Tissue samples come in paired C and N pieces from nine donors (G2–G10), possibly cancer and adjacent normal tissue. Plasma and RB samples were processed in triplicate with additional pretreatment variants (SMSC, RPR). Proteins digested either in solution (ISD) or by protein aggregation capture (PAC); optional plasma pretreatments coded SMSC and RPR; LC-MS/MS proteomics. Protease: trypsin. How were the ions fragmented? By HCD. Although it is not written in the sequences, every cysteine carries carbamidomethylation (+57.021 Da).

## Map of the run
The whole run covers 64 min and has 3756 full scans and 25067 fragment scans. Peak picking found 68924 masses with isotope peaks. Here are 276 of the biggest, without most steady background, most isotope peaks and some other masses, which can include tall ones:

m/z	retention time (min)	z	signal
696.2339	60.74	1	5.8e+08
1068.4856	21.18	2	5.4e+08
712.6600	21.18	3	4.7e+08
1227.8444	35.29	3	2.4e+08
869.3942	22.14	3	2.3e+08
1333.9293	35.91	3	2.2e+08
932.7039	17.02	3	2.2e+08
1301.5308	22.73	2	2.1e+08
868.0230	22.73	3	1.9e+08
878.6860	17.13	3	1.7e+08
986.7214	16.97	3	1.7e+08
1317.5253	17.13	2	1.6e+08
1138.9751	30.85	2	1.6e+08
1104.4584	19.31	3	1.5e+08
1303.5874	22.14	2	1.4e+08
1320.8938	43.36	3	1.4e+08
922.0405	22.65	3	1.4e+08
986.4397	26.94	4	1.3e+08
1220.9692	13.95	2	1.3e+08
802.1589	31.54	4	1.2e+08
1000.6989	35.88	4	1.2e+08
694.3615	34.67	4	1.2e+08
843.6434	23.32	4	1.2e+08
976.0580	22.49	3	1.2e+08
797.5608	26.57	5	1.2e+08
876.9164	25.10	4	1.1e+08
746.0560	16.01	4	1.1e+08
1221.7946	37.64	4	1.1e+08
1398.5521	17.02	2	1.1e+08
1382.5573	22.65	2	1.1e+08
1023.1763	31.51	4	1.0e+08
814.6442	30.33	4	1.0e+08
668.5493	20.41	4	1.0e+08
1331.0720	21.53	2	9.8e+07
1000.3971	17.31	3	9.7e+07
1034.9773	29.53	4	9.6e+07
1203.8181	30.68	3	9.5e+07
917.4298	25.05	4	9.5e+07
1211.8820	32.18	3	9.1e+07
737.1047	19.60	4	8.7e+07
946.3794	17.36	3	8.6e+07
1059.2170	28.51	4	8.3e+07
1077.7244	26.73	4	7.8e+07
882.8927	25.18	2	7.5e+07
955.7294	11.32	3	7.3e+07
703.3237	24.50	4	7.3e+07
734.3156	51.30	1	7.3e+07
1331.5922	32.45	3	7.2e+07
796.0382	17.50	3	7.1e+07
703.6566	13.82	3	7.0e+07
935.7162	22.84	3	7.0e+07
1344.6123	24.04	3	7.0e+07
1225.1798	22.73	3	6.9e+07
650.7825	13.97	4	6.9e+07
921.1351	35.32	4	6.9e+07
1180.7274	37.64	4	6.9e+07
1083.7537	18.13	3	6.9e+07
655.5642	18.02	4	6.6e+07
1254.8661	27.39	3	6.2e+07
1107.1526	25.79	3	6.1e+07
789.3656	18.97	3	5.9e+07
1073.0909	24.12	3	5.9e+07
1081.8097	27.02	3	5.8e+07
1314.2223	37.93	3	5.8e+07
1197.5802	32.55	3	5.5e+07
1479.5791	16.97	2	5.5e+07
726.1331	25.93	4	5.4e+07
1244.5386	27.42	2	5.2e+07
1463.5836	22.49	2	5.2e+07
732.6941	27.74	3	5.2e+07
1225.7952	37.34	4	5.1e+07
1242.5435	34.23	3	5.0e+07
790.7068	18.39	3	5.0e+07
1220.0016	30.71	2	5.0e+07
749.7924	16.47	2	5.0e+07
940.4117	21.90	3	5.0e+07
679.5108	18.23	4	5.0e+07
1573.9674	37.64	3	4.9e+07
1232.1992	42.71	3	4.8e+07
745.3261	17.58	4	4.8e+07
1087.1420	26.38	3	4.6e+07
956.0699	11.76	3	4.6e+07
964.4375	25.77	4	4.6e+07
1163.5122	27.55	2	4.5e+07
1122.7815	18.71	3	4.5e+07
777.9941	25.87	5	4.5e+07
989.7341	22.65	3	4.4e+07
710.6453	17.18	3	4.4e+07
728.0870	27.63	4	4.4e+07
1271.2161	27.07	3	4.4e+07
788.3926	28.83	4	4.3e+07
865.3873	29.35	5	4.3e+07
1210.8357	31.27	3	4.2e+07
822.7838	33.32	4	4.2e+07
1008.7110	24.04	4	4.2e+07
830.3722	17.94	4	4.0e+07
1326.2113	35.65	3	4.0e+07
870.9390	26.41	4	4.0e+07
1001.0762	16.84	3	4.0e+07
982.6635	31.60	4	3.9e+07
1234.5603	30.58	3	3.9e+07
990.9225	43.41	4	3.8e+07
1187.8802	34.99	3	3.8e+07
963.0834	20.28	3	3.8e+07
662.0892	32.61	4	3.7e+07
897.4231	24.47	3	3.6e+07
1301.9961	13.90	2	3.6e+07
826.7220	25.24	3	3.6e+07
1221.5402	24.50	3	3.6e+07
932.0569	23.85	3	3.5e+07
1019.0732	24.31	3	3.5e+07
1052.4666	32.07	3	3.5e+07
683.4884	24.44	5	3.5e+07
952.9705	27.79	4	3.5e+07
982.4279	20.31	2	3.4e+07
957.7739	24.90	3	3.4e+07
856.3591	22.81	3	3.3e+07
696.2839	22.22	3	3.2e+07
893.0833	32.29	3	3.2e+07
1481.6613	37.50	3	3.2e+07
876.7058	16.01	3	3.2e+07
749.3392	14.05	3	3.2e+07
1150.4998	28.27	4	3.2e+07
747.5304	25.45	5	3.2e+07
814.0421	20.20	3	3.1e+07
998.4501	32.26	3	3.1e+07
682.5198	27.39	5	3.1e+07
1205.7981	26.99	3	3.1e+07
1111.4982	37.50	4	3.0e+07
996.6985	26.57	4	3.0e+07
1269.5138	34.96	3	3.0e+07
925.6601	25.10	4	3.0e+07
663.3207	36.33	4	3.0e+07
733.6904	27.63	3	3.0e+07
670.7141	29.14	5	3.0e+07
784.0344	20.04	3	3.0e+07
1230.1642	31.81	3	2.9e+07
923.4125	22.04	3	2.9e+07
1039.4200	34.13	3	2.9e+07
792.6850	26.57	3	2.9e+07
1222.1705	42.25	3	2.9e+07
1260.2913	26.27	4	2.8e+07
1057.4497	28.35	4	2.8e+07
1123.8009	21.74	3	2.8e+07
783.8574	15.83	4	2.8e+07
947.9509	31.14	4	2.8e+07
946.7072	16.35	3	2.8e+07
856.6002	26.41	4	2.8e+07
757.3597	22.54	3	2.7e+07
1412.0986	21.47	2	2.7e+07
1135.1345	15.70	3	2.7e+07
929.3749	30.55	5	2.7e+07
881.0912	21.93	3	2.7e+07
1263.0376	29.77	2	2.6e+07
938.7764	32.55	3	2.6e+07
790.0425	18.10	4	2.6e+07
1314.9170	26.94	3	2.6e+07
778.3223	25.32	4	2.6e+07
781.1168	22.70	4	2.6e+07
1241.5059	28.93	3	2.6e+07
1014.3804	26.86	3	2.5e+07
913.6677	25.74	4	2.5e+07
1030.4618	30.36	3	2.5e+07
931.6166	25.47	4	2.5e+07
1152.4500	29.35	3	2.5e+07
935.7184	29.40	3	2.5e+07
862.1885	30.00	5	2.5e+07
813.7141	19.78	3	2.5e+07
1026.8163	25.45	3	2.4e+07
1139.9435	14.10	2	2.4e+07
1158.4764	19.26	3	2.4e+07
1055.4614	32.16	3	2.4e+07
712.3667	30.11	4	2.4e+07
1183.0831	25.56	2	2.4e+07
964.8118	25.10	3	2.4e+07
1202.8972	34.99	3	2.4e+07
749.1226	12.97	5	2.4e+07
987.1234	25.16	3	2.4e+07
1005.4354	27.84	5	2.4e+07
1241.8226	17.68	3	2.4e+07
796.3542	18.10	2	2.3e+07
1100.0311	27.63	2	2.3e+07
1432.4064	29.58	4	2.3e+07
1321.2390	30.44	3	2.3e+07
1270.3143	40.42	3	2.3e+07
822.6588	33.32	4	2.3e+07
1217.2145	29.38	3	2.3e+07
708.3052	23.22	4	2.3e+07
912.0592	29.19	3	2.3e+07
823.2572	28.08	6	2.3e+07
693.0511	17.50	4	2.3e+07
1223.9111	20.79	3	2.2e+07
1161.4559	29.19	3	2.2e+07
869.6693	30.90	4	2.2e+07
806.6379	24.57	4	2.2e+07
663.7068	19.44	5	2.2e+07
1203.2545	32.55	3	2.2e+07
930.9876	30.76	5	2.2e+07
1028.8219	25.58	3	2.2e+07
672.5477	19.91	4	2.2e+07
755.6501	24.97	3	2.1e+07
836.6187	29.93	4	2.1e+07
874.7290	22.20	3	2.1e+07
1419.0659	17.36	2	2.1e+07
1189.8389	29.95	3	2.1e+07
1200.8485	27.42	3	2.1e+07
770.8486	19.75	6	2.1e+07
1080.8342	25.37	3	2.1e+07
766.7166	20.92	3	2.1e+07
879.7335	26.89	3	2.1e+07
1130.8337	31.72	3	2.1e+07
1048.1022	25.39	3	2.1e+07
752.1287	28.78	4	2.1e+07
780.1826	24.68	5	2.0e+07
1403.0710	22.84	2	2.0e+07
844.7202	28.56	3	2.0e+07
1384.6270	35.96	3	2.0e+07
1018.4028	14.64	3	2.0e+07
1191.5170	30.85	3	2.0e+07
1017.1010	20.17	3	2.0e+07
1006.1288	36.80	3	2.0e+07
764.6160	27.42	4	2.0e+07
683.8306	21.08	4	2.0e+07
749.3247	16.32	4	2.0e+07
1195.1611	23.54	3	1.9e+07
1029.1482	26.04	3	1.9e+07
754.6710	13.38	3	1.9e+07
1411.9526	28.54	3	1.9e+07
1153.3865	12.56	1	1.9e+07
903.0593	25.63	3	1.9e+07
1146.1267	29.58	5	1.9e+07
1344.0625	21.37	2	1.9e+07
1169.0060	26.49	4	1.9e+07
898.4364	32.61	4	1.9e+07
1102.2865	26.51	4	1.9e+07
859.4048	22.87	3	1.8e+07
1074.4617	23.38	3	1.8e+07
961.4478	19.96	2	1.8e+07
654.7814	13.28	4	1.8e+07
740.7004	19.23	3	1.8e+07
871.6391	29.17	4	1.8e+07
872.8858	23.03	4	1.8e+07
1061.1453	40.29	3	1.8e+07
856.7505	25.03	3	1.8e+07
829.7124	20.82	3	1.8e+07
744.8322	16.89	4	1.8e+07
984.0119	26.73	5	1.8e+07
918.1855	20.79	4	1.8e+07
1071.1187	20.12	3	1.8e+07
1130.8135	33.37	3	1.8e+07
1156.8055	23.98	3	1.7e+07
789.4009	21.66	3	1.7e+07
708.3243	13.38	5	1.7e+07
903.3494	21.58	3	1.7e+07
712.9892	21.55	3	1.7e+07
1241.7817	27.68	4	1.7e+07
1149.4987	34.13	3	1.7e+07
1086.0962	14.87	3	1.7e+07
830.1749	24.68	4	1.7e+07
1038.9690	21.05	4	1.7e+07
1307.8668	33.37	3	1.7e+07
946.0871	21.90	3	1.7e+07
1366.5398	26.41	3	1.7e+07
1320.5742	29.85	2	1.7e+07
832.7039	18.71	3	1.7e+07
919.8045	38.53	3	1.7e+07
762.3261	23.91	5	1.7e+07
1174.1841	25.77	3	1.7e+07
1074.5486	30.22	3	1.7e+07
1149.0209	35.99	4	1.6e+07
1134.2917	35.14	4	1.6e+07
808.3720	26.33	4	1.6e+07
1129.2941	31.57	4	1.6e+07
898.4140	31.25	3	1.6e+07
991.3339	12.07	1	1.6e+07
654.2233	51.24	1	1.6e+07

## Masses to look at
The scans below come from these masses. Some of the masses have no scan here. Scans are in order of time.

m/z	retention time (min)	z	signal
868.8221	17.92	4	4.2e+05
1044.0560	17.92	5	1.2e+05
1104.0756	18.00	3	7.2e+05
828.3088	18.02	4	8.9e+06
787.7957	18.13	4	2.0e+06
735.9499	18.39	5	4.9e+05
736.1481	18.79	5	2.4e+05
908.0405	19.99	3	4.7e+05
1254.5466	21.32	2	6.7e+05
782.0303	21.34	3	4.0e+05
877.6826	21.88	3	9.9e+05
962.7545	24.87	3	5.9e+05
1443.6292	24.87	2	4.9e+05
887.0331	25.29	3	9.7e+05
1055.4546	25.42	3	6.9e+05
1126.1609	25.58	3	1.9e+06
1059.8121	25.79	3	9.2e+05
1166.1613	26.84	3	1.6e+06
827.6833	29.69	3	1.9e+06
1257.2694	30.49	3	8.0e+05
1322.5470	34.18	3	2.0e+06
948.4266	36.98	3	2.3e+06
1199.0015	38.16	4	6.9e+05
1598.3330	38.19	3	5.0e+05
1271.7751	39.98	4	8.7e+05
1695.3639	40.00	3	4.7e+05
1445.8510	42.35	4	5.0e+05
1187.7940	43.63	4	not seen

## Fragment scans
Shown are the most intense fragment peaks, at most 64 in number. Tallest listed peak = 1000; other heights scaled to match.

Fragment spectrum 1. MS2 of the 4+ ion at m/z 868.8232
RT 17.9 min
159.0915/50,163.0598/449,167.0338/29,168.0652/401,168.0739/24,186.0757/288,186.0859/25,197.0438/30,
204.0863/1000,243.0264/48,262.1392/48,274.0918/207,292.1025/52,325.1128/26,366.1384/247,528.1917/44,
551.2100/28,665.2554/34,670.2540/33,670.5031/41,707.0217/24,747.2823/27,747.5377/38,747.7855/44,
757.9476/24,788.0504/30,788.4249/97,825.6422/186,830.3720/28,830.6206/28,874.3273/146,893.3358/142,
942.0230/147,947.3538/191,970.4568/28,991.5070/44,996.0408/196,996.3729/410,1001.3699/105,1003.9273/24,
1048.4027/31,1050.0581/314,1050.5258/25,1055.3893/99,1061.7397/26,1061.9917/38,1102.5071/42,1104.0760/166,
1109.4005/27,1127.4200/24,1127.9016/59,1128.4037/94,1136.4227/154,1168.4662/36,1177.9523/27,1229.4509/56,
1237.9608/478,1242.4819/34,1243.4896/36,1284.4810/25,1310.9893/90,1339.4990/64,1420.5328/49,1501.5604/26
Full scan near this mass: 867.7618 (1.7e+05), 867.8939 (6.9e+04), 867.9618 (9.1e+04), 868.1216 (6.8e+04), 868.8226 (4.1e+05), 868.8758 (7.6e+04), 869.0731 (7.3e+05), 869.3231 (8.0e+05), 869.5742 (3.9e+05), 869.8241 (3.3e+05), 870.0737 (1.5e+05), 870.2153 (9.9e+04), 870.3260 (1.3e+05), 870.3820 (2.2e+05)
Top candidate: WGQNCSCHHGGYYNCEDK, glycosylated (about 1200 Da of glycan, composition uncertain), probability 0.90
Annotated peaks:
262.1392	y(2)
551.2100	y(4)
665.2554	y(5)
1048.4027	y(8)
1242.4819	y(10)
168.0652	HexNAc-2H2O
186.0757	HexNAc-H2O
204.0863	HexNAc
366.1384	HexHexNAc
528.1917	Hex2HexNAc
670.2540	Y2++++
757.9476	Y0+++
825.6422	Y1+++
874.3273	Y1+Fuc+++
893.3358	Y2+++
942.0230	Y2+Fuc+++
947.3538	Y3+++
1001.3699	Y4+++
1055.3893	Y5+++
1136.4227	Y0++
1237.9608	Y1++
1310.9893	Y1+Fuc++
1339.4990	Y2++
1420.5328	Y3++
1501.5604	Y4++
186.0859	internal GQ
159.0915	immonium W
670.5031	Y2++++ isotope
1243.4896	y(10) isotope

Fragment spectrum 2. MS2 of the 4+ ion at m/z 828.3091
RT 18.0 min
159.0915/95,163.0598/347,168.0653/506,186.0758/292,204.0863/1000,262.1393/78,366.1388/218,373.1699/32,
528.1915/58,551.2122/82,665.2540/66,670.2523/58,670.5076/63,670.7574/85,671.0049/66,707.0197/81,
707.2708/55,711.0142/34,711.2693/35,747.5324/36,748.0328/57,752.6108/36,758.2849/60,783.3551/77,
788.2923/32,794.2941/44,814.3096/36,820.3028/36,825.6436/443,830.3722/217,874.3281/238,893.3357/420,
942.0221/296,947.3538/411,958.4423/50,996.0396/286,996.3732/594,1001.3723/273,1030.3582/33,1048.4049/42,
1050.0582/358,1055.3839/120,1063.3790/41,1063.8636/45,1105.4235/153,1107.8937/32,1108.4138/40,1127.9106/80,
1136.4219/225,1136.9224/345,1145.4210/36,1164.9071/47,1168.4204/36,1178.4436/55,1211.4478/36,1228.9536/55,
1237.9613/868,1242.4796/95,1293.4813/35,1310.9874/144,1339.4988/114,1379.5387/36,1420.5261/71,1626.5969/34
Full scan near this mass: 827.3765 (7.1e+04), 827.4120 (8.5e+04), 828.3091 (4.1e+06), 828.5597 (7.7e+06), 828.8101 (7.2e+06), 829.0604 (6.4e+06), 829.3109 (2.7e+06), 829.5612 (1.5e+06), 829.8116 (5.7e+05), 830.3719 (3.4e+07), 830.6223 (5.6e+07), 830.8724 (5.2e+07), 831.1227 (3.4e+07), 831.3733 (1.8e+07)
Top candidate: WGQN(+1038.38)CSCHHGGYYNCEDK, probability 0.90
Annotated peaks:
262.1393	y(2)
551.2122	y(4)
665.2540	y(5)
1048.4049	y(8)
1105.4235	y(9)
1242.4796	y(10)
1379.5387	y(11)
1626.5969	y(13)
1030.3582	b(8)
373.1699	y(3)-H2O
168.0653	HexNAc-2H2O
186.0758	HexNAc-H2O
204.0863	HexNAc
366.1388	HexHexNAc
528.1915	Hex2HexNAc
670.2523	Y2++++
825.6436	Y1+++
874.3281	Y1+Fuc+++
893.3357	Y2+++
942.0221	Y2+Fuc+++
947.3538	Y3+++
1001.3723	Y4+++
1055.3839	Y5+++
1136.4219	Y0++
1237.9613	Y1++
1310.9874	Y1+Fuc++
1339.4988	Y2++
1420.5261	Y3++
159.0915	immonium W
670.5076	Y2++++ isotope
670.7574	Y2++++ 2nd isotope
671.0049	Y2++++ 3rd isotope
1136.9224	Y0++ isotope

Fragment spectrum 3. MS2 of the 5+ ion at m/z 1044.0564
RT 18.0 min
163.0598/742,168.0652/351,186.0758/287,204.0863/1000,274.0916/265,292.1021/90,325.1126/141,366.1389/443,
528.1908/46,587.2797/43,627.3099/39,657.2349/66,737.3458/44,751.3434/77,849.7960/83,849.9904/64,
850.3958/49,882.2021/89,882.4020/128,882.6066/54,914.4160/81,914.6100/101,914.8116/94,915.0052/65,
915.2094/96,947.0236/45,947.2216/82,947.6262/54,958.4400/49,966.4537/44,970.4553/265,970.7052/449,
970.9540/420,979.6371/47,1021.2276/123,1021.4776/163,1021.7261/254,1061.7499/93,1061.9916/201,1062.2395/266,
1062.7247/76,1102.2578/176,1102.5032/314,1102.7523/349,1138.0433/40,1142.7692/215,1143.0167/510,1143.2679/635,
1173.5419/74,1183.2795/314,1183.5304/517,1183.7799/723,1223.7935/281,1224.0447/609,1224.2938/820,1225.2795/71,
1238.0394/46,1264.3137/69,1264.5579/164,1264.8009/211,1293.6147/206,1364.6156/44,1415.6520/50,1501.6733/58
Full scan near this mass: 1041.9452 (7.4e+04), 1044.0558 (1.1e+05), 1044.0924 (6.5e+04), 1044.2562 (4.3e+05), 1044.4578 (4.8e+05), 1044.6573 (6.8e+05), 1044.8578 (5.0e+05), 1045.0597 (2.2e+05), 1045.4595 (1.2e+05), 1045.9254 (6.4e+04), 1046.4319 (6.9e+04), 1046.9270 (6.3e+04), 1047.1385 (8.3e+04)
Top candidate: unknown

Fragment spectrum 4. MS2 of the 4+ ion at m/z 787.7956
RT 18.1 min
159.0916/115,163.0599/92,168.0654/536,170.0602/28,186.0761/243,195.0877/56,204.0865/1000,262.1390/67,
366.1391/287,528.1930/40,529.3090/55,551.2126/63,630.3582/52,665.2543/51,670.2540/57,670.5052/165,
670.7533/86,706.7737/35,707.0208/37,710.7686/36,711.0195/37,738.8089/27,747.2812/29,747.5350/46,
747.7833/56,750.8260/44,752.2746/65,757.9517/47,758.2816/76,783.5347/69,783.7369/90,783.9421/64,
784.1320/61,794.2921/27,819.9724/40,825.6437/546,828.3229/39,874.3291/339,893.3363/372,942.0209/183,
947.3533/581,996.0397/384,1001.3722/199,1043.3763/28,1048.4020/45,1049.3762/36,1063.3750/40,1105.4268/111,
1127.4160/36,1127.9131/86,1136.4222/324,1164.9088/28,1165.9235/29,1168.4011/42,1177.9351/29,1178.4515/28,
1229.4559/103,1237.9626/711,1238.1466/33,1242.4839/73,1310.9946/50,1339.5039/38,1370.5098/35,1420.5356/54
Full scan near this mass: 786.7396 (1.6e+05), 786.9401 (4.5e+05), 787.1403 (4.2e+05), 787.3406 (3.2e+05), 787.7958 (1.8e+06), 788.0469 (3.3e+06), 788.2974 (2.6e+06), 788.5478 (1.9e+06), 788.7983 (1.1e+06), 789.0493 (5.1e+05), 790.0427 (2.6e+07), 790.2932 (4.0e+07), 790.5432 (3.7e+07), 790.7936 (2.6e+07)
Top candidate: WGQN(+876.32)CSCHHGGYYNCEDK, probability 0.90
Annotated peaks:
262.1390	y(2)
551.2126	y(4)
665.2543	y(5)
828.3229	y(6)
1048.4020	y(8)
1105.4268	y(9)
1242.4839	y(10)
1043.3763	y(17)++
1063.3750	b(17)++
168.0654	HexNAc-2H2O
186.0761	HexNAc-H2O
204.0865	HexNAc
366.1391	HexHexNAc
528.1930	Hex2HexNAc
670.2540	Y2++++
706.7737	Y2+Fuc++++
710.7686	Y3++++
757.9517	Y0+++
825.6437	Y1+++
874.3291	Y1+Fuc+++
893.3363	Y2+++
942.0209	Y2+Fuc+++
947.3533	Y3+++
1001.3722	Y4+++
1136.4222	Y0++
1237.9626	Y1++
1310.9946	Y1+Fuc++
1339.5039	Y2++
1420.5356	Y3++
195.0877	internal HG
159.0916	immonium W
670.5052	Y2++++ isotope
670.7533	Y2++++ 2nd isotope
707.0208	Y2+Fuc++++ isotope
711.0195	Y3++++ isotope
758.2816	Y0+++ isotope

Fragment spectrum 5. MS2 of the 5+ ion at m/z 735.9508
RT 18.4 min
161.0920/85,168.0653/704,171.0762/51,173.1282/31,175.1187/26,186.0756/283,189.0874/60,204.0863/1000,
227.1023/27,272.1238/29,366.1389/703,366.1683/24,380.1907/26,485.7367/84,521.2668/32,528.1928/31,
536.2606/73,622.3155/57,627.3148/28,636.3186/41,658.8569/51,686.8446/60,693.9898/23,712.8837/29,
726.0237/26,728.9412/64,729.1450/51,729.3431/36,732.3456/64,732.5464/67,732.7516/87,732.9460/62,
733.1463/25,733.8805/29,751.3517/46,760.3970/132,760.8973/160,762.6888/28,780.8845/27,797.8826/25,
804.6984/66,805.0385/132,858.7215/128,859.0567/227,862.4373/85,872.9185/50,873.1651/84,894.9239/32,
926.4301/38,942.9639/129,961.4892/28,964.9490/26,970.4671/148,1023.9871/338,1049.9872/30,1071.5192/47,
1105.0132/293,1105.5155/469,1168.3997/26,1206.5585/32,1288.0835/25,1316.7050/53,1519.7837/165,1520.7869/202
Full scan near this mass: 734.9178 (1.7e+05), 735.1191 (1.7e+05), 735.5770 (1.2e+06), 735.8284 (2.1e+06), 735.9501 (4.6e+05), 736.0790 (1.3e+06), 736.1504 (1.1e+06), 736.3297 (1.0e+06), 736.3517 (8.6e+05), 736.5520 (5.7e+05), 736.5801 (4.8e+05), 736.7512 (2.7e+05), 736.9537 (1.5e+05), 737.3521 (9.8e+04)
Top candidate: TSTSLHSHTSSTHHPEVTSTSTTSITPNHTSTGTR, probability 0.90
Annotated peaks:
175.1187	y(1)
521.2668	y(5)
622.3155	y(6)
380.1907	y(7)++
970.4671	y(9)
485.7367	y(9)++
1071.5192	y(10)
536.2606	y(10)++
636.3186	y(12)++
686.8446	y(13)++
780.8845	y(15)++
189.0874	b(2)
627.3148	b(6)
751.3517	b(14)++
171.0762	b(2)-H2O
272.1238	b(3)-H2O
161.0920	a(2)
732.3456	precursor-H2O^5
732.5464	precursor-NH3^5
732.7516	precursor-NH3^5 isotope
732.9460	precursor-NH3^5 2nd isotope
733.1463	precursor-NH3^5 3rd isotope

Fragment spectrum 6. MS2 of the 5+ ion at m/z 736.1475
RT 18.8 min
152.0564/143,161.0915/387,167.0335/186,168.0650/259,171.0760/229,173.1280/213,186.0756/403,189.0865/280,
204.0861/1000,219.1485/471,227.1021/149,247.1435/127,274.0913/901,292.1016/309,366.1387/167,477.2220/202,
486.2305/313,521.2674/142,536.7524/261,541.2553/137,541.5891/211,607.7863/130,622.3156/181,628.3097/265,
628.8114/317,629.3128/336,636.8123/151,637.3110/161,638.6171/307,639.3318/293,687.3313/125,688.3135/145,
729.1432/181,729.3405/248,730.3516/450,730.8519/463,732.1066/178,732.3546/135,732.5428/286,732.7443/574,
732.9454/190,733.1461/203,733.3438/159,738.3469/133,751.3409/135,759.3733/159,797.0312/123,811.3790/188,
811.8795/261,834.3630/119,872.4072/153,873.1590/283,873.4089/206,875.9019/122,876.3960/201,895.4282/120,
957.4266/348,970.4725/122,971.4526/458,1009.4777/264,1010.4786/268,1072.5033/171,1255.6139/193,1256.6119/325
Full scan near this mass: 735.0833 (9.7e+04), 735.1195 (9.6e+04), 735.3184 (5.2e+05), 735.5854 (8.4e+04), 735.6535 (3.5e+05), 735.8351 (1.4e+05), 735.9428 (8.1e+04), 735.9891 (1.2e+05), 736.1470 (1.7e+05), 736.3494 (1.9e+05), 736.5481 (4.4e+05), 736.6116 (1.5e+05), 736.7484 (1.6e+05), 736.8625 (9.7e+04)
Compared with scan 5, the neutral mass is about 0.98 Da heavier. Recurring here: that scan's b(2), b(14)++, y(5) and y(6). Moved by the same mass, divided by the ion's charge: that scan's y(9) to 971.4526, y(9)++ to 486.2305, y(10) to 1072.5033, y(10)++ to 536.7524, y(12)++ to 636.8123.
Top candidate: TSTSLHSHTSSTHHPEVTSTSTTSITPN(+0.98)HTSTGTR, probability 0.85
Annotated peaks:
521.2674	y(5)
622.3156	y(6)
759.3733	y(7)
971.4526	y(9)
486.2305	y(9)++
1072.5033	y(10)
536.7524	y(10)++
636.8123	y(12)++
687.3313	y(13)++
189.0865	b(2)
751.3409	b(14)++
477.2220	y(9)-H2O++
729.3405	y(14)-NH3++
171.0760	b(2)-H2O
161.0915	a(2)
732.5428	precursor-H2O^5
732.7443	precursor-NH3^5
637.3110	y(12)++ isotope
732.9454	precursor-NH3^5 isotope
733.1461	precursor-NH3^5 2nd isotope
733.3438	precursor-NH3^5 3rd isotope

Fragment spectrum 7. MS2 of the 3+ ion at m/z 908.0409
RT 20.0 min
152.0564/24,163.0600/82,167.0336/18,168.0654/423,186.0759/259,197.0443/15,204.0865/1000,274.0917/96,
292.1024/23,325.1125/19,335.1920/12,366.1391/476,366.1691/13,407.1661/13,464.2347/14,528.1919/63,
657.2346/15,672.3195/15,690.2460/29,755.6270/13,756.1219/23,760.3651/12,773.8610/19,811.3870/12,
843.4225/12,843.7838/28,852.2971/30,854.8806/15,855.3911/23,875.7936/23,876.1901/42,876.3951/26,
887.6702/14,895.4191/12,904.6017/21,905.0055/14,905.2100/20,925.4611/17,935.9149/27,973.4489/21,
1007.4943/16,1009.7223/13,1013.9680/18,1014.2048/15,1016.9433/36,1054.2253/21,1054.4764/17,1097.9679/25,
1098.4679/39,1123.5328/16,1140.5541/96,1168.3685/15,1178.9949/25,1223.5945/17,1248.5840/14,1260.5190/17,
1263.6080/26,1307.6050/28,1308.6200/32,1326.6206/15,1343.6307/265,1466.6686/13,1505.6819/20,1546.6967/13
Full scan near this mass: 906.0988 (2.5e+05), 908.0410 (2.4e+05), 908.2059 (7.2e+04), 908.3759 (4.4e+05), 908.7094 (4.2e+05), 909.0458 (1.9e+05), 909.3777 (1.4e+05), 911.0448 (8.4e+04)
Top candidate: NTTFNVESTK plus an N-glycan near 1582 Da; its composition is open, probability 0.90
Annotated peaks:
335.1920	y(3)
464.2347	y(4)
925.4611	y(8)
168.0654	HexNAc-2H2O
186.0759	HexNAc-H2O
204.0865	HexNAc
366.1391	HexHexNAc
528.1919	Hex2HexNAc
672.3195	Y1++
773.8610	Y2++
854.8806	Y3++
935.9149	Y4++
1016.9433	Y5++
1140.5541	Y0
1343.6307	Y1
1546.6967	Y2

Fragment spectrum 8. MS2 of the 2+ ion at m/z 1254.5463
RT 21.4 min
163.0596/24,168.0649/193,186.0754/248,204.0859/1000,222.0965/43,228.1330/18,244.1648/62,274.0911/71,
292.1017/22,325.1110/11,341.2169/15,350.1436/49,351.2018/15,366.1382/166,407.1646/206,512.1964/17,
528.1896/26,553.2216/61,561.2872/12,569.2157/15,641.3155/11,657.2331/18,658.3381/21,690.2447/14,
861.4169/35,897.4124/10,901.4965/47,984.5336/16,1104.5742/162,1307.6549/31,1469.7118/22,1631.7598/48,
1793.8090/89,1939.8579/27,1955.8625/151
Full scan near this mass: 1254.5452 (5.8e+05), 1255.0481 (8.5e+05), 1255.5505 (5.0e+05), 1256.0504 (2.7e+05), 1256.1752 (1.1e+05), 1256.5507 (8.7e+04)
Top candidate: LNLTTDPK carrying about 1607 Da of N-glycan of unsettled composition, probability 0.90
Annotated peaks:
244.1648	y(2)
561.2872	y(5)
228.1330	b(2)
341.2169	b(3)
658.3381	b(6)
641.3155	b(6)-NH3
168.0649	HexNAc-2H2O
186.0754	HexNAc-H2O
204.0859	HexNAc
366.1382	HexHexNAc
512.1964	HexHexNAcFuc
528.1896	Hex2HexNAc
897.4124	Y5++
901.4965	Y0
1104.5742	Y1
1307.6549	Y2
1469.7118	Y3
1631.7598	Y4
1793.8090	Y5

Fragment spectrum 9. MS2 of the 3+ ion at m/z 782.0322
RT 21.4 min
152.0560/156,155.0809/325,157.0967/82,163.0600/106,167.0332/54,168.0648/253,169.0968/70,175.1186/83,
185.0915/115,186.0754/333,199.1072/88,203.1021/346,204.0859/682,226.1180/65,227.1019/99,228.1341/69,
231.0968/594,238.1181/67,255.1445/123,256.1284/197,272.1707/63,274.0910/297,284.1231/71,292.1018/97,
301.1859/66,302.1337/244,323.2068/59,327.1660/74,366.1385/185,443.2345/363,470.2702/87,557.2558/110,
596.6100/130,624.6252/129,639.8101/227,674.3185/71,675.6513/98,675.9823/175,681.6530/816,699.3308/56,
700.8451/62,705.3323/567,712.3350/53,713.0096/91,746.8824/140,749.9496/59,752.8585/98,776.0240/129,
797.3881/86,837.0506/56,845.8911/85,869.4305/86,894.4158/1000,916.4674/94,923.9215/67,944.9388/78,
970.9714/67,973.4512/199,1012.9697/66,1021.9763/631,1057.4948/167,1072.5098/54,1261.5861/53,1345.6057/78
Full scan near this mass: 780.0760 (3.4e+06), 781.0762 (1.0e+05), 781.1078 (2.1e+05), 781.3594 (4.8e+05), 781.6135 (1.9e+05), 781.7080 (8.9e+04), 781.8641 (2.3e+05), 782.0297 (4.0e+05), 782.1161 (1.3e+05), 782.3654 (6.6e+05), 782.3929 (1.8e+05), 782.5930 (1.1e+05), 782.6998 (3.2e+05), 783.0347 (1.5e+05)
Top candidate: TEAPGTPEGPEPERPSPGDGNPR, probability 0.99
Annotated peaks:
175.1186	y(1)
272.1707	y(2)
443.2345	y(4)
712.3350	y(7)
639.8101	y(12)++
752.8585	y(14)++
845.8911	y(16)++
894.4158	y(17)++
944.9388	y(18)++
973.4512	y(19)++
1021.9763	y(20)++
681.6530	y(20)+++
1057.4948	y(21)++
705.3323	y(21)+++
231.0968	b(2)
302.1337	b(3)
557.2558	b(6)
255.1445	y(2)-NH3
1261.5861	y(12)-NH3
1012.9697	y(20)-H2O++
284.1231	b(3)-H2O
203.1021	a(2)
776.0240	precursor-H2O+++
155.0809	internal PG
157.0967	internal PS-CO
169.0968	internal AP
185.0915	internal PS
199.1072	internal TP
226.1180	internal APG
227.1019	internal PE
238.1181	internal PGT-H2O
256.1284	internal PGT
327.1660	internal APGT

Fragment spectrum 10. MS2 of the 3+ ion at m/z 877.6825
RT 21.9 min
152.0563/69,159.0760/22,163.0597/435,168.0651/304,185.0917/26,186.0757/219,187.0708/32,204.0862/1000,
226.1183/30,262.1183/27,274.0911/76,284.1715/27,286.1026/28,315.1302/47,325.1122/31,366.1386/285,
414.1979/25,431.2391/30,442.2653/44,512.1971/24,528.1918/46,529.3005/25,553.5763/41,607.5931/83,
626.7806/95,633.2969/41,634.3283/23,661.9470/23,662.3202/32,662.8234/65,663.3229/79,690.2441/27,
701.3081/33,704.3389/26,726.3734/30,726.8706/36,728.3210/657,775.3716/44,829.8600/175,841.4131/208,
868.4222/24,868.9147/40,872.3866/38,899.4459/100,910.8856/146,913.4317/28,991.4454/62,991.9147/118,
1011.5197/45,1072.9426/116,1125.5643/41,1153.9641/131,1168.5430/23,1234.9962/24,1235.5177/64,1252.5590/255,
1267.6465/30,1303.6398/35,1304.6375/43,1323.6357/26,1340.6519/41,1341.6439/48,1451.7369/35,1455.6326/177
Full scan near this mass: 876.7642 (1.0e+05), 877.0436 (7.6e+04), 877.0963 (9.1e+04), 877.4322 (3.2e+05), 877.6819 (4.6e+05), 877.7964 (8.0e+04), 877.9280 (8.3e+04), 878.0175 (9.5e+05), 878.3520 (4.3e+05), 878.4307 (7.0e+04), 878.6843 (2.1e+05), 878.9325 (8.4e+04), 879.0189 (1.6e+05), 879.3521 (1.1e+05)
Top candidate: NFSEAASDFHK plus an N-glycan near 1378 Da; its composition is open, probability 0.90
Annotated peaks:
284.1715	y(2)
431.2391	y(3)
633.2969	y(5)
704.3389	y(6)
775.3716	y(7)
991.4454	y(9)
262.1183	b(2)
168.0651	HexNAc-2H2O
186.0757	HexNAc-H2O
204.0862	HexNAc
366.1386	HexHexNAc
528.1918	Hex2HexNAc
553.5763	Y2+++
607.5931	Y3+++
626.7806	Y0++
728.3210	Y1++
829.8600	Y2++
910.8856	Y3++
991.9147	Y4++
1072.9426	Y5++
1252.5590	Y0
1455.6326	Y1
159.0760	internal AS

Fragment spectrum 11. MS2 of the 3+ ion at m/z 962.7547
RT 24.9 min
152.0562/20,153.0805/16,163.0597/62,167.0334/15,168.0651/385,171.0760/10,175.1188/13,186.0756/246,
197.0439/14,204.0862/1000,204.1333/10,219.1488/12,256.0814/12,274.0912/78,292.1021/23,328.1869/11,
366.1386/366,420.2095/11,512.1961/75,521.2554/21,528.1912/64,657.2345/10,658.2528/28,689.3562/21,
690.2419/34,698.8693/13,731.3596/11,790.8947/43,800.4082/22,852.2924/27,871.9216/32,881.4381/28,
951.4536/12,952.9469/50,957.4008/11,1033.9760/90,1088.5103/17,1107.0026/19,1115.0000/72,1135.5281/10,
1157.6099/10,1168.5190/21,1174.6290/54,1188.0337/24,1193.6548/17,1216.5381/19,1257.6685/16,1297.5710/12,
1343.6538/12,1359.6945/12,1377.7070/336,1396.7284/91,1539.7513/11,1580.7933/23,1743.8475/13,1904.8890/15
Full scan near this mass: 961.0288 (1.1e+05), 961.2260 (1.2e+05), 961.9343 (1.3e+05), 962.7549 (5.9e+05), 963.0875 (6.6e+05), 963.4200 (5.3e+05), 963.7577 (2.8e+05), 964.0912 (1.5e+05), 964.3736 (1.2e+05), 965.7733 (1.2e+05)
Top candidate: IVDVNLTSEGK plus an N-glycan near 1712 Da; its composition is open, probability 0.90
Annotated peaks:
204.1333	y(2)
420.2095	y(4)
521.2554	y(5)
328.1869	b(3)
731.3596	y(7)-NH3
168.0651	HexNAc-2H2O
186.0756	HexNAc-H2O
204.0862	HexNAc
366.1386	HexHexNAc
512.1961	HexHexNAcFuc
528.1912	Hex2HexNAc
689.3562	Y1++
790.8947	Y2++
871.9216	Y3++
952.9469	Y4++
1033.9760	Y5++
1174.6290	Y0
1377.7070	Y1
1580.7933	Y2
1904.8890	Y4

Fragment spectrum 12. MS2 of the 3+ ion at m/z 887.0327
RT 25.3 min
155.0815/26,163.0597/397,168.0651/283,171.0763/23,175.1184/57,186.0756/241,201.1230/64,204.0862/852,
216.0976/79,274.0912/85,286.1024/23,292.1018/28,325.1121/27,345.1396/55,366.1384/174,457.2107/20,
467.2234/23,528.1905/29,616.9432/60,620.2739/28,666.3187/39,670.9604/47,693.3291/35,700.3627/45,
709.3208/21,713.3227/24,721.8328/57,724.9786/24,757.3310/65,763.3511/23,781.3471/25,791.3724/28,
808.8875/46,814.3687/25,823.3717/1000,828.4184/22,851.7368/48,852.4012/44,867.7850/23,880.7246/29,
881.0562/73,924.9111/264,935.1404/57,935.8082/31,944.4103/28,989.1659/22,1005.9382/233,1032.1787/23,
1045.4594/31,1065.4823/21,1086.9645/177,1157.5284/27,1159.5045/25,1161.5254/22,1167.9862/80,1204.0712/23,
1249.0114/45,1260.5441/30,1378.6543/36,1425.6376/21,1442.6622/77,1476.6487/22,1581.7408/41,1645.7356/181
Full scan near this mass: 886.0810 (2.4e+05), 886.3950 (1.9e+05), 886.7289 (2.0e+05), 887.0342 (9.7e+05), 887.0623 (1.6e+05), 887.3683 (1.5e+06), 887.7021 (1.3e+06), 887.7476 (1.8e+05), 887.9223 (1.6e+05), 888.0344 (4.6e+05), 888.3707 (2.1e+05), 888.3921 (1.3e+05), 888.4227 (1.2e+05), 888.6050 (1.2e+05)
Top candidate: DLNETIHYM(+15.99)YK carrying about 1216 Da of N-glycan of unsettled composition, probability 0.90
Annotated peaks:
457.2107	y(3)
620.2739	y(4)
757.3310	y(5)
201.1230	a(2)
168.0651	HexNAc-2H2O
186.0756	HexNAc-H2O
204.0862	HexNAc
366.1384	HexHexNAc
528.1905	Hex2HexNAc
616.9432	Y2+++
670.9604	Y3+++
721.8328	Y0++
724.9786	Y4+++
823.3717	Y1++
924.9111	Y2++
1005.9382	Y3++
1086.9645	Y4++
1167.9862	Y5++
1442.6622	Y0
1645.7356	Y1
345.1396	internal NET

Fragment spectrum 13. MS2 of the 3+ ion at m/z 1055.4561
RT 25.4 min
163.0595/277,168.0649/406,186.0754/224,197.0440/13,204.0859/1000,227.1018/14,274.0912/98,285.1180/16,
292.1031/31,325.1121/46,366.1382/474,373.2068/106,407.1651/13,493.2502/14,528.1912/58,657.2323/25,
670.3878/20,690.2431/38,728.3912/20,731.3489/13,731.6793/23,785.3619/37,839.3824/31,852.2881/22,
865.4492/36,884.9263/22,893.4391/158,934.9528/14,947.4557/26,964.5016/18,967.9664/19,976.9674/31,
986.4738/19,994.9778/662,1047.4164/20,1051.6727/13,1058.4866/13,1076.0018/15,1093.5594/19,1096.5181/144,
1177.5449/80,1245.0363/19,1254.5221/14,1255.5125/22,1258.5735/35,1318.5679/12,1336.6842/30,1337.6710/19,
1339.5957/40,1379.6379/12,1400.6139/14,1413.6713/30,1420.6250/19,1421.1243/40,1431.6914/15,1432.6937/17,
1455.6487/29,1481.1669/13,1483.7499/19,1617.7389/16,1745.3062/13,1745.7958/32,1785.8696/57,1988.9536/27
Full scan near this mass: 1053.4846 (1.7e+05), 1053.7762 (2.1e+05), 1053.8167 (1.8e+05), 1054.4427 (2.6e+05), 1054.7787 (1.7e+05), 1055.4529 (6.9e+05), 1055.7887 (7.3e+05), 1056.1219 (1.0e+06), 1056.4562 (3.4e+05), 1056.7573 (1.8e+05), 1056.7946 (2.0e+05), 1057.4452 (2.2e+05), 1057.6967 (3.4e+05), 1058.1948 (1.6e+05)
Top candidate: NSTFGSVEVHNLQPEK carrying about 1378 Da of N-glycan of unsettled composition, probability 0.90
Annotated peaks:
373.2068	y(3)
728.3912	y(6)
865.4492	y(7)
1093.5594	y(9)
1336.6842	y(12)
1483.7499	y(13)
1058.4866	b(10)
1413.6713	b(13)
285.1180	b(3)-H2O
168.0649	HexNAc-2H2O
186.0754	HexNAc-H2O
204.0859	HexNAc
366.1382	HexHexNAc
528.1912	Hex2HexNAc
731.3489	Y2+++
785.3619	Y3+++
839.3824	Y4+++
893.4391	Y0++
994.9778	Y1++
1096.5181	Y2++
1177.5449	Y3++
1258.5735	Y4++
1339.5957	Y5++
1785.8696	Y0
1988.9536	Y1
227.1018	internal PE
493.2502	internal HNLQ
731.6793	Y2+++ isotope

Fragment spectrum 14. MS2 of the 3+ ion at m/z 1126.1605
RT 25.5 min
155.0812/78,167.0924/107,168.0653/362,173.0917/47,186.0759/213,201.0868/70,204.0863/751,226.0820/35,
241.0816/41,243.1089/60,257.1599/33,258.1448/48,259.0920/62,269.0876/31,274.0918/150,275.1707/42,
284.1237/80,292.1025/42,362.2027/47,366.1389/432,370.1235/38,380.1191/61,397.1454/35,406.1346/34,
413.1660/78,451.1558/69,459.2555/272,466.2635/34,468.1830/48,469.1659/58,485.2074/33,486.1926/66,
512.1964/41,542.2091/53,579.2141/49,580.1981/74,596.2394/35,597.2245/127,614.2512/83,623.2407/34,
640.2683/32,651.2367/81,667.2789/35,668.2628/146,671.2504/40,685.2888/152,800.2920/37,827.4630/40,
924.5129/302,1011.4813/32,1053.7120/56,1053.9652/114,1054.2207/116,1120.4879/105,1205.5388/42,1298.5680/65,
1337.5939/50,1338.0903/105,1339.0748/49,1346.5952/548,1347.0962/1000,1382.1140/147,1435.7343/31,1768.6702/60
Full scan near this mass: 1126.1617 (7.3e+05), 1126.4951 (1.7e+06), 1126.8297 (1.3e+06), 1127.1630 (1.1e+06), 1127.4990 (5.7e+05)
Top candidate: unknown

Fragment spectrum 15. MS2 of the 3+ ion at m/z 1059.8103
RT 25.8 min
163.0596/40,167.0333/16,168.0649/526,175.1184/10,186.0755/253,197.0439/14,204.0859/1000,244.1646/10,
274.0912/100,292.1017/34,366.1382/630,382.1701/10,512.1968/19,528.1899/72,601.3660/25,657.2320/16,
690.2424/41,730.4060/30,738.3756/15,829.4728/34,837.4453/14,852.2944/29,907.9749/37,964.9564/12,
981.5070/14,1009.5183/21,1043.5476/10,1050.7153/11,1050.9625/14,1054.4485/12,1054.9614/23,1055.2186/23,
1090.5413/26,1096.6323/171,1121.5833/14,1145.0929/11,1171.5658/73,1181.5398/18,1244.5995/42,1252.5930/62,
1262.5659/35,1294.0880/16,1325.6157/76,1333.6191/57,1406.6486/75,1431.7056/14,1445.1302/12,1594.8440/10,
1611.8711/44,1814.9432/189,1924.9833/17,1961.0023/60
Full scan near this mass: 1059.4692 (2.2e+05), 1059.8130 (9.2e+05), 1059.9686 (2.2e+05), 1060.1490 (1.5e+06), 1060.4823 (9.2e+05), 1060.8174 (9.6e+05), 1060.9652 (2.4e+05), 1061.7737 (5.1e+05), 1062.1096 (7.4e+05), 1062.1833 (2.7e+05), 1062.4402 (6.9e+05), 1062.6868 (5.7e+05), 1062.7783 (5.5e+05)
Top candidate: ANTTQPGIVEGGQVLK carrying about 1566 Da of N-glycan of unsettled composition, probability 0.90
Annotated peaks:
244.1646	y(4)++
601.3660	y(6)
730.4060	y(7)
829.4728	y(8)
1096.6323	y(11)
168.0649	HexNAc-2H2O
186.0755	HexNAc-H2O
204.0859	HexNAc
366.1382	HexHexNAc
512.1968	HexHexNAcFuc
528.1899	Hex2HexNAc
907.9749	Y1++
1009.5183	Y2++
1090.5413	Y3++
1171.5658	Y4++
1252.5930	Y5++
1611.8711	Y0
1814.9432	Y1
1961.0023	Y1+Fuc

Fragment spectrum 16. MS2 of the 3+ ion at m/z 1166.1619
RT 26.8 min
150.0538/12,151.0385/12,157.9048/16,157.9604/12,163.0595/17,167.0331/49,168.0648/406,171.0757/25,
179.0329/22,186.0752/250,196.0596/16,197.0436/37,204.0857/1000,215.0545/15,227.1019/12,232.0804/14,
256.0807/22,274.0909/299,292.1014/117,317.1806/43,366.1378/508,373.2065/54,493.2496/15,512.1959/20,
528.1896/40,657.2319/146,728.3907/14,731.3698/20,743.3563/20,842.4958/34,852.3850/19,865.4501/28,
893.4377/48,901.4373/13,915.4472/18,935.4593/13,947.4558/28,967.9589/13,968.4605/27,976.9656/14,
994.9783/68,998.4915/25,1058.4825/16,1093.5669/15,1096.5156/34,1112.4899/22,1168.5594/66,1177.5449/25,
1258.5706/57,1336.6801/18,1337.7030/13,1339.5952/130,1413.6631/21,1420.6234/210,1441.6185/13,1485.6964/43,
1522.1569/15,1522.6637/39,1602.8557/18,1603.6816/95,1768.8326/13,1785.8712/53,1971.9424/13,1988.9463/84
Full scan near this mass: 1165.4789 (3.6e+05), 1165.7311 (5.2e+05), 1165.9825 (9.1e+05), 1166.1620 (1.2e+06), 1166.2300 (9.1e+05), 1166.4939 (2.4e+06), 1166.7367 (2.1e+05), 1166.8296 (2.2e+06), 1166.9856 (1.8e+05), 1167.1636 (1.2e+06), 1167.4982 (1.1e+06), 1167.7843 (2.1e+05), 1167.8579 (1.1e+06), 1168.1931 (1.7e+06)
Top candidate: NSTFGSVEVHNLQPEK, glycosylated (about 1711 Da of glycan, composition uncertain), probability 0.90
Annotated peaks:
373.2065	y(3)
728.3907	y(6)
865.4501	y(7)
1093.5669	y(9)
1336.6801	y(12)
1058.4825	b(10)
1413.6631	b(13)
168.0648	HexNAc-2H2O
186.0752	HexNAc-H2O
204.0857	HexNAc
274.0909	NeuAc-H2O
292.1014	NeuAc
366.1378	HexHexNAc
528.1896	Hex2HexNAc
657.2319	HexHexNAcNeuAc
893.4377	Y0++
994.9783	Y1++
1096.5156	Y2++
1177.5449	Y3++
1258.5706	Y4++
1339.5952	Y5++
1785.8712	Y0
1988.9463	Y1
227.1019	internal PE
493.2496	internal HNLQ

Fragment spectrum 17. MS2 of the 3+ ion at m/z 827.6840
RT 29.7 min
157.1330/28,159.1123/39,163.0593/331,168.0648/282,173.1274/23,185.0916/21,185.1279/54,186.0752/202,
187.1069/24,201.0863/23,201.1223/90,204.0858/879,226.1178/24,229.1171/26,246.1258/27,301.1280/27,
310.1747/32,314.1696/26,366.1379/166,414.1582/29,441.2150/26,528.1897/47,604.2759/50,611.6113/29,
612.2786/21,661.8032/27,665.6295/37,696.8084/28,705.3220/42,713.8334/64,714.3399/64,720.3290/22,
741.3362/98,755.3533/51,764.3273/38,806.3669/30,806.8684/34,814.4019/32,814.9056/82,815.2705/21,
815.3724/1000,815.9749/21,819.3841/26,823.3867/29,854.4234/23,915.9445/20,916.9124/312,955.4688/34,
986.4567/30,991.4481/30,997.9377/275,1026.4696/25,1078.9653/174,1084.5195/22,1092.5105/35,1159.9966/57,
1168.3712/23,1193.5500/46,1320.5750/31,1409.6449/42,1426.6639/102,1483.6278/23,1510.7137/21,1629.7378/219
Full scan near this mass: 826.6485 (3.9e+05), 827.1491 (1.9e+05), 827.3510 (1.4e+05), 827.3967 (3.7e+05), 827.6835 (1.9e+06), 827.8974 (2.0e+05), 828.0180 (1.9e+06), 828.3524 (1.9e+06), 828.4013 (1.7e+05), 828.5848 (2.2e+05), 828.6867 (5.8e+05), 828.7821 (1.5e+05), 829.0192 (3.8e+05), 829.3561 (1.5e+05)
Top candidate: DLN(+1054.37)ETIHYMYK, probability 0.90
Annotated peaks:
310.1747	y(2)
441.2150	y(3)
604.2759	y(4)
741.3362	y(5)
854.4234	y(6)
955.4688	y(7)
1084.5195	y(8)
229.1171	b(2)
823.3867	b(7)
986.4567	b(8)
806.3669	b(7)-NH3
201.1223	a(2)
168.0648	HexNAc-2H2O
186.0752	HexNAc-H2O
204.0858	HexNAc
366.1379	HexHexNAc
528.1897	Hex2HexNAc
611.6113	Y2+++
665.6295	Y3+++
713.8334	Y0++
815.3724	Y1++
916.9124	Y2++
997.9377	Y3++
1078.9653	Y4++
1159.9966	Y5++
1426.6639	Y0
1629.7378	Y1
301.1280	internal HY
714.3399	Y0++ isotope

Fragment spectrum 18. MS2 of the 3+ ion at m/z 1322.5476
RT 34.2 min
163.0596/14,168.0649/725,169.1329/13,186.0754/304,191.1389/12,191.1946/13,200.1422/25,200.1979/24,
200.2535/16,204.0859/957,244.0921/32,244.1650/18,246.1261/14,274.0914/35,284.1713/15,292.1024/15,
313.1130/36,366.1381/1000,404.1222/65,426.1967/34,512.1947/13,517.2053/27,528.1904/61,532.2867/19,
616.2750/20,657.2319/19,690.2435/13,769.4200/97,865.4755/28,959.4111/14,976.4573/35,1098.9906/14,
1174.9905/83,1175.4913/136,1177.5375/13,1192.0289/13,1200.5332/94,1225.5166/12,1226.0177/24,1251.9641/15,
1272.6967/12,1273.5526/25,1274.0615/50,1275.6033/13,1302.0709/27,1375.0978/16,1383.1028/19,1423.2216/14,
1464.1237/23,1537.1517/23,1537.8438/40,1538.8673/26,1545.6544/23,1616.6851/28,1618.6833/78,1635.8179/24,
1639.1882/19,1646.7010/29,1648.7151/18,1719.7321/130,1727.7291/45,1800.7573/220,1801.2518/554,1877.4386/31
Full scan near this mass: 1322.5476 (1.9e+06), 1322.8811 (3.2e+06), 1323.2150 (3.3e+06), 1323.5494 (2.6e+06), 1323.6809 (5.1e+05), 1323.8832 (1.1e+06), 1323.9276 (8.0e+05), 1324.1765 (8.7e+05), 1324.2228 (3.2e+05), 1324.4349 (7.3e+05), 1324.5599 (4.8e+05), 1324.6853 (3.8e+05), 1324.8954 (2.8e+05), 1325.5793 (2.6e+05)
Top candidate: DQCIVDDITYNVNDTFHK carrying about 1769 Da of N-glycan of unsettled composition, probability 0.90
Annotated peaks:
284.1713	y(2)
532.2867	y(4)
244.0921	b(2)
404.1222	b(3)
517.2053	b(4)
616.2750	b(5)
959.4111	b(8)
168.0649	HexNAc-2H2O
186.0754	HexNAc-H2O
204.0859	HexNAc
366.1381	HexHexNAc
512.1947	HexHexNAcFuc
528.1904	Hex2HexNAc
1098.9906	Y0++
1200.5332	Y1++
1273.5526	Y1+Fuc++
1302.0709	Y2++
1375.0978	Y2+Fuc++
1383.1028	Y3++
1464.1237	Y4++
1274.0615	Y1+Fuc++ isotope

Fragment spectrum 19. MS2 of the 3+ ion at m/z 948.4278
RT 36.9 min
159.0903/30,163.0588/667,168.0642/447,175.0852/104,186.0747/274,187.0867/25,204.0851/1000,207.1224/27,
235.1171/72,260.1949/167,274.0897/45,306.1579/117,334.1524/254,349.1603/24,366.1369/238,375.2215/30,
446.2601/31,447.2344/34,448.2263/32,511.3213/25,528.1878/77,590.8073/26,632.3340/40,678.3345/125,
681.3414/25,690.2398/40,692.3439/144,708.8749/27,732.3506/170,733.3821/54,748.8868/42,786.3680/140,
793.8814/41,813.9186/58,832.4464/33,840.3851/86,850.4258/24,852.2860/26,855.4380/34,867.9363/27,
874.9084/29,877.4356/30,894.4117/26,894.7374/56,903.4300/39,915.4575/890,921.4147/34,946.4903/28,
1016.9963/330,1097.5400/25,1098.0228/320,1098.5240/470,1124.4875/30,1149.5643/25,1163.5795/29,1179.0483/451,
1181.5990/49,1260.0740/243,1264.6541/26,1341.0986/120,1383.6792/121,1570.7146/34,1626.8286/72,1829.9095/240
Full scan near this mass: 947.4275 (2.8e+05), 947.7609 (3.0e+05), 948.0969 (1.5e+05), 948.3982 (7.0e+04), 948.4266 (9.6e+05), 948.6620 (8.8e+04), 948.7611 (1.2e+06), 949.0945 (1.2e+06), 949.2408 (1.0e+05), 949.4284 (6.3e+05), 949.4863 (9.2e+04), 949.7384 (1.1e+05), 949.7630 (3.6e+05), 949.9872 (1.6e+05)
Top candidate: FWLPHNVTWADLK, glycosylated (about 1216 Da of glycan, composition uncertain), probability 0.90
Annotated peaks:
260.1949	y(2)
375.2215	y(3)
446.2601	y(4)
632.3340	y(5)
733.3821	y(6)
832.4464	y(7)
946.4903	y(8)
590.8073	y(10)++
334.1524	b(2)
447.2344	b(3)
681.3414	b(5)
877.4356	b(7)-NH3
1163.5795	b(9)-H2O
732.3506	b(12)-NH3++
306.1579	a(2)
168.0642	HexNAc-2H2O
186.0747	HexNAc-H2O
204.0851	HexNAc
366.1369	HexHexNAc
528.1878	Hex2HexNAc
678.3345	Y2+++
786.3680	Y4+++
813.9186	Y0++
840.3851	Y5+++
915.4575	Y1++
1016.9963	Y2++
1098.0228	Y3++
1179.0483	Y4++
1260.0740	Y5++
1626.8286	Y0
1829.9095	Y1
207.1224	internal PH-CO
235.1171	internal PH
349.1603	internal PHN
448.2263	internal PHNV
159.0903	immonium W
1098.5240	Y3++ isotope

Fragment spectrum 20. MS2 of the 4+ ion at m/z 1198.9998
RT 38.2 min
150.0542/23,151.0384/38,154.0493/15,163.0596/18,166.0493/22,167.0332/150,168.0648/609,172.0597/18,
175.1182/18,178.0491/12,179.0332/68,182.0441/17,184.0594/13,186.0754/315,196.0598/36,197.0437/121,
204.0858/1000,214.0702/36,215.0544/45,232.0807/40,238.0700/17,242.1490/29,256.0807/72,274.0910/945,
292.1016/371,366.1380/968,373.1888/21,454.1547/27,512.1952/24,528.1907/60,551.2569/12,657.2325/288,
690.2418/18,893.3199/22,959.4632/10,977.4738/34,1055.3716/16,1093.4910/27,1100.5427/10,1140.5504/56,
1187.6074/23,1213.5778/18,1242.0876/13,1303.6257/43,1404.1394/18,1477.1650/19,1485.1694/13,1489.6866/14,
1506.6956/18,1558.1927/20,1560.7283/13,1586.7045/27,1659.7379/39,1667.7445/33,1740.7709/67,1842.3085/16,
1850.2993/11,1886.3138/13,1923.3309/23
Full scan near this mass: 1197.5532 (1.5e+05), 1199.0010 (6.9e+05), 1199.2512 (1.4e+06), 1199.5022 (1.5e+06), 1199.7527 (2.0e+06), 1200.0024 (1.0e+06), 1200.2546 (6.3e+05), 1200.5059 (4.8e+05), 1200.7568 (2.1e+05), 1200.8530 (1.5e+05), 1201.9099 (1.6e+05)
Top candidate: IQMLSFAGEPLPQN(+2715.96)SSMAR, probability 0.90
Annotated peaks:
175.1182	y(1)
551.2569	y(5)
1100.5427	y(10)
242.1490	b(2)
373.1888	b(3)
977.4738	b(9)
1187.6074	b(11)
959.4632	b(9)-H2O
168.0648	HexNAc-2H2O
186.0754	HexNAc-H2O
204.0858	HexNAc
274.0910	NeuAc-H2O
292.1016	NeuAc
366.1380	HexHexNAc
512.1952	HexHexNAcFuc
528.1907	Hex2HexNAc
657.2325	HexHexNAcNeuAc
1140.5504	Y1++
1213.5778	Y1+Fuc++
1242.0876	Y2++
1404.1394	Y4++
1485.1694	Y5++

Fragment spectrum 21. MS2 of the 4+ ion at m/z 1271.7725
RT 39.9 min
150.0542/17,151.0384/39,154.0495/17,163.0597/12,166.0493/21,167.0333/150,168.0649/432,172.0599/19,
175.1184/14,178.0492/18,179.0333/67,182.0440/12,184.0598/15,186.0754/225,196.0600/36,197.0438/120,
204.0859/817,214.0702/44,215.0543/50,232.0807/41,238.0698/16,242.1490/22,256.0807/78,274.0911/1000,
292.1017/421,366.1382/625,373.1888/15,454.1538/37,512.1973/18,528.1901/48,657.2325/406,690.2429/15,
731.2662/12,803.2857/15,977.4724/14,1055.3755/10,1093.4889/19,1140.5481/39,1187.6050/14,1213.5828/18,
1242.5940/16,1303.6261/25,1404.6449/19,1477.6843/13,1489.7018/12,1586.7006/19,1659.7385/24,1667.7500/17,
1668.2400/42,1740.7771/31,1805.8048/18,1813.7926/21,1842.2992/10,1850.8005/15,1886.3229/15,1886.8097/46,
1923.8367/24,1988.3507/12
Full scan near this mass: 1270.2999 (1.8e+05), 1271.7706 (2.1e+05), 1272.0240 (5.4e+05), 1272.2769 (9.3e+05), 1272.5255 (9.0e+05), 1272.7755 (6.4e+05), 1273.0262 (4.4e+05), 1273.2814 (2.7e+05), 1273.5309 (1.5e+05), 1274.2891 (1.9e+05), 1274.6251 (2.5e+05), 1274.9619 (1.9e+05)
Top candidate: IQMLSFAGEPLPQN(+3007.06)SSMAR, probability 0.90
Annotated peaks:
175.1184	y(1)
242.1490	b(2)
373.1888	b(3)
977.4724	b(9)
1187.6050	b(11)
168.0649	HexNAc-2H2O
186.0754	HexNAc-H2O
204.0859	HexNAc
274.0911	NeuAc-H2O
292.1017	NeuAc
366.1382	HexHexNAc
512.1973	HexHexNAcFuc
528.1901	Hex2HexNAc
657.2325	HexHexNAcNeuAc
1140.5481	Y1++
1213.5828	Y1+Fuc++

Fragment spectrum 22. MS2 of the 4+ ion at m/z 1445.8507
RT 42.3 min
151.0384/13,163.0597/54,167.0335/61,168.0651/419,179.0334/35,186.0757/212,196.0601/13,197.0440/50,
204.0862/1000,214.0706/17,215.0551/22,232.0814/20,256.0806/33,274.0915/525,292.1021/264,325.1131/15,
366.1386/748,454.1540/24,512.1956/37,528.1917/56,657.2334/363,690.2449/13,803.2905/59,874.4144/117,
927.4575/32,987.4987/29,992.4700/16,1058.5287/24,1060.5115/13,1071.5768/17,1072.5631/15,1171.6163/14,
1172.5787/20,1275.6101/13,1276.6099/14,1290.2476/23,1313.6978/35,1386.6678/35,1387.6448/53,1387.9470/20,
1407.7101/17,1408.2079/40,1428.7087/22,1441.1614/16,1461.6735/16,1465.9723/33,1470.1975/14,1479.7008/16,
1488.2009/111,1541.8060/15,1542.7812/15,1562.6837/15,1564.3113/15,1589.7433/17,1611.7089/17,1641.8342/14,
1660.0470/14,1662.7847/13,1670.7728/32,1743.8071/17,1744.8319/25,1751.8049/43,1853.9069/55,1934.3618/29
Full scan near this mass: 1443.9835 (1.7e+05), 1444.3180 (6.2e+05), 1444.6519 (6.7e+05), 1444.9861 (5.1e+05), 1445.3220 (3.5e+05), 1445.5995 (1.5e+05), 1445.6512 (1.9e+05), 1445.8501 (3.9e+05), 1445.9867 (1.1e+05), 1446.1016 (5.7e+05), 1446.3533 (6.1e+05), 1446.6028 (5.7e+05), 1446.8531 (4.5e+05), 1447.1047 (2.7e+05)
Top candidate: N(+3007.06)ISDGFDGIPDNVDAALALPAHSYSGR isolated at M+1, probability 0.90
Annotated peaks:
874.4144	y(8)
987.4987	y(9)
1058.5287	y(10)
1171.6163	y(11)
1313.6978	y(13)
1428.7087	y(14)
1641.8342	y(16)
1853.9069	y(18)
927.4575	y(18)++
168.0651	HexNAc-2H2O
186.0757	HexNAc-H2O
204.0862	HexNAc
274.0915	NeuAc-H2O
292.1021	NeuAc
366.1386	HexHexNAc
512.1956	HexHexNAcFuc
528.1917	Hex2HexNAc
657.2334	HexHexNAcNeuAc
992.4700	Y1+++
1386.6678	Y0++
1488.2009	Y1++
1589.7433	Y2++
1670.7728	Y3++
1751.8049	Y4++

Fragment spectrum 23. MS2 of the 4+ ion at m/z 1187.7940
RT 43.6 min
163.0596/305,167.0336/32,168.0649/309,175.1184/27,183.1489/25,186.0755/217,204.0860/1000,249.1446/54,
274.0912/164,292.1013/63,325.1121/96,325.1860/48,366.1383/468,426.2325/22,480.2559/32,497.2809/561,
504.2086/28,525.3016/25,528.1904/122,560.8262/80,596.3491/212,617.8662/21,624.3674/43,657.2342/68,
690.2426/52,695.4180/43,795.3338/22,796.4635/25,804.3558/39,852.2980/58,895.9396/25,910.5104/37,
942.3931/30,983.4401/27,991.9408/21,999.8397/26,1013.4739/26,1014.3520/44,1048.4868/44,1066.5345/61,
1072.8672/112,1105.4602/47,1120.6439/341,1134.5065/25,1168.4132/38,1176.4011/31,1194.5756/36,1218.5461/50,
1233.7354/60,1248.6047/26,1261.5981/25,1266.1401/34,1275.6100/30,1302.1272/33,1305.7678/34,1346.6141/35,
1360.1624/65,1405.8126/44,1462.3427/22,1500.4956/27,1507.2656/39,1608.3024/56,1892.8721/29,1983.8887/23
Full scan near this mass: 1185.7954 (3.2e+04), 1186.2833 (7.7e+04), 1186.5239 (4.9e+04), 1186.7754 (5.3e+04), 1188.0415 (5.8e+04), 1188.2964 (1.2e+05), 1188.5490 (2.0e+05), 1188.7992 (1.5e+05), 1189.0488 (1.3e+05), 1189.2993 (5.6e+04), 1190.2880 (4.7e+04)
Top candidate: YPQDYQFYIQNFTALPLNTVVPPQR plus an N-glycan near 1736 Da; its composition is open, probability 0.90
Annotated peaks:
175.1184	y(1)
497.2809	y(4)
249.1446	y(4)++
596.3491	y(5)
695.4180	y(6)
796.4635	y(7)
910.5104	y(8)
1120.6439	y(10)
560.8262	y(10)++
1233.7354	y(11)
1405.8126	y(13)
504.2086	b(4)
795.3338	b(6)
942.3931	b(7)
1105.4602	b(8)
1218.5461	b(9)
1346.6141	b(10)
1892.8721	b(15)
480.2559	y(4)-NH3
168.0649	HexNAc-2H2O
186.0755	HexNAc-H2O
204.0860	HexNAc
274.0912	NeuAc-H2O
292.1013	NeuAc
366.1383	HexHexNAc
528.1904	Hex2HexNAc
657.2342	HexHexNAcNeuAc
895.9396	Y3++++
1608.3024	Y1++
325.1860	internal PLN
426.2325	internal PLNT
525.3016	internal PLNTV
624.3674	internal PLNTVV

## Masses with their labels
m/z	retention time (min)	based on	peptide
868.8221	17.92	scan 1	WGQNCSCHHGGYYNCEDK carrying about 1200 Da of N-glycan of unsettled composition
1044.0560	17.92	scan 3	unassigned
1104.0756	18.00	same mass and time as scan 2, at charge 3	WGQN(+1038.38)CSCHHGGYYNCEDK
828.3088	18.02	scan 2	WGQN(+1038.38)CSCHHGGYYNCEDK
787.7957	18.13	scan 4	WGQN(+876.32)CSCHHGGYYNCEDK
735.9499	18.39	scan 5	TSTSLHSHTSSTHHPEVTSTSTTSITPNHTSTGTR
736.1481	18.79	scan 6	TSTSLHSHTSSTHHPEVTSTSTTSITPN(+0.98)HTSTGTR
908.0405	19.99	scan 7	NTTFNVESTK with an N-glycan of about 1582 Da, composition not settled
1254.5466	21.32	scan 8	LNLTTDPK carrying about 1607 Da of N-glycan of unsettled composition
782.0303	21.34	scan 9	TEAPGTPEGPEPERPSPGDGNPR
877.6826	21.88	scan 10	NFSEAASDFHK with an N-glycan of about 1378 Da, composition not settled
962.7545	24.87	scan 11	IVDVNLTSEGK carrying about 1712 Da of N-glycan of unsettled composition
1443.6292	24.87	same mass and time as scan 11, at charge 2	IVDVNLTSEGK with an N-glycan of about 1712 Da, composition not settled
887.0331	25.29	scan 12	DLNETIHYM(+15.99)YK with an N-glycan of about 1216 Da, composition not settled
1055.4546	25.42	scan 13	NSTFGSVEVHNLQPEK plus an N-glycan near 1378 Da; its composition is open
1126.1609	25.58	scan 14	unassigned
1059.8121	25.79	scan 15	ANTTQPGIVEGGQVLK with an N-glycan of about 1566 Da, composition not settled
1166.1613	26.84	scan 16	NSTFGSVEVHNLQPEK with an N-glycan of about 1711 Da, composition not settled
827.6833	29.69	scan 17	DLN(+1054.37)ETIHYMYK
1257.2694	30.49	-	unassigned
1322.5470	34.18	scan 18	DQCIVDDITYNVNDTFHK plus an N-glycan near 1769 Da; its composition is open
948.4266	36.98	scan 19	FWLPHNVTWADLK with an N-glycan of about 1216 Da, composition not settled
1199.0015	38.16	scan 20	IQMLSFAGEPLPQN(+2715.96)SSMAR
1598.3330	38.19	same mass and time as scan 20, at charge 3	IQMLSFAGEPLPQN(+2715.96)SSMAR
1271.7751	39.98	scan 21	IQMLSFAGEPLPQN(+3007.06)SSMAR
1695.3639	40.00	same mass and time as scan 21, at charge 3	IQMLSFAGEPLPQN(+3007.06)SSMAR
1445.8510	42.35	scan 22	N(+3007.06)ISDGFDGIPDNVDAALALPAHSYSGR isolated at M+1
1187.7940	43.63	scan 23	YPQDYQFYIQNFTALPLNTVVPPQR plus an N-glycan near 1736 Da; its composition is open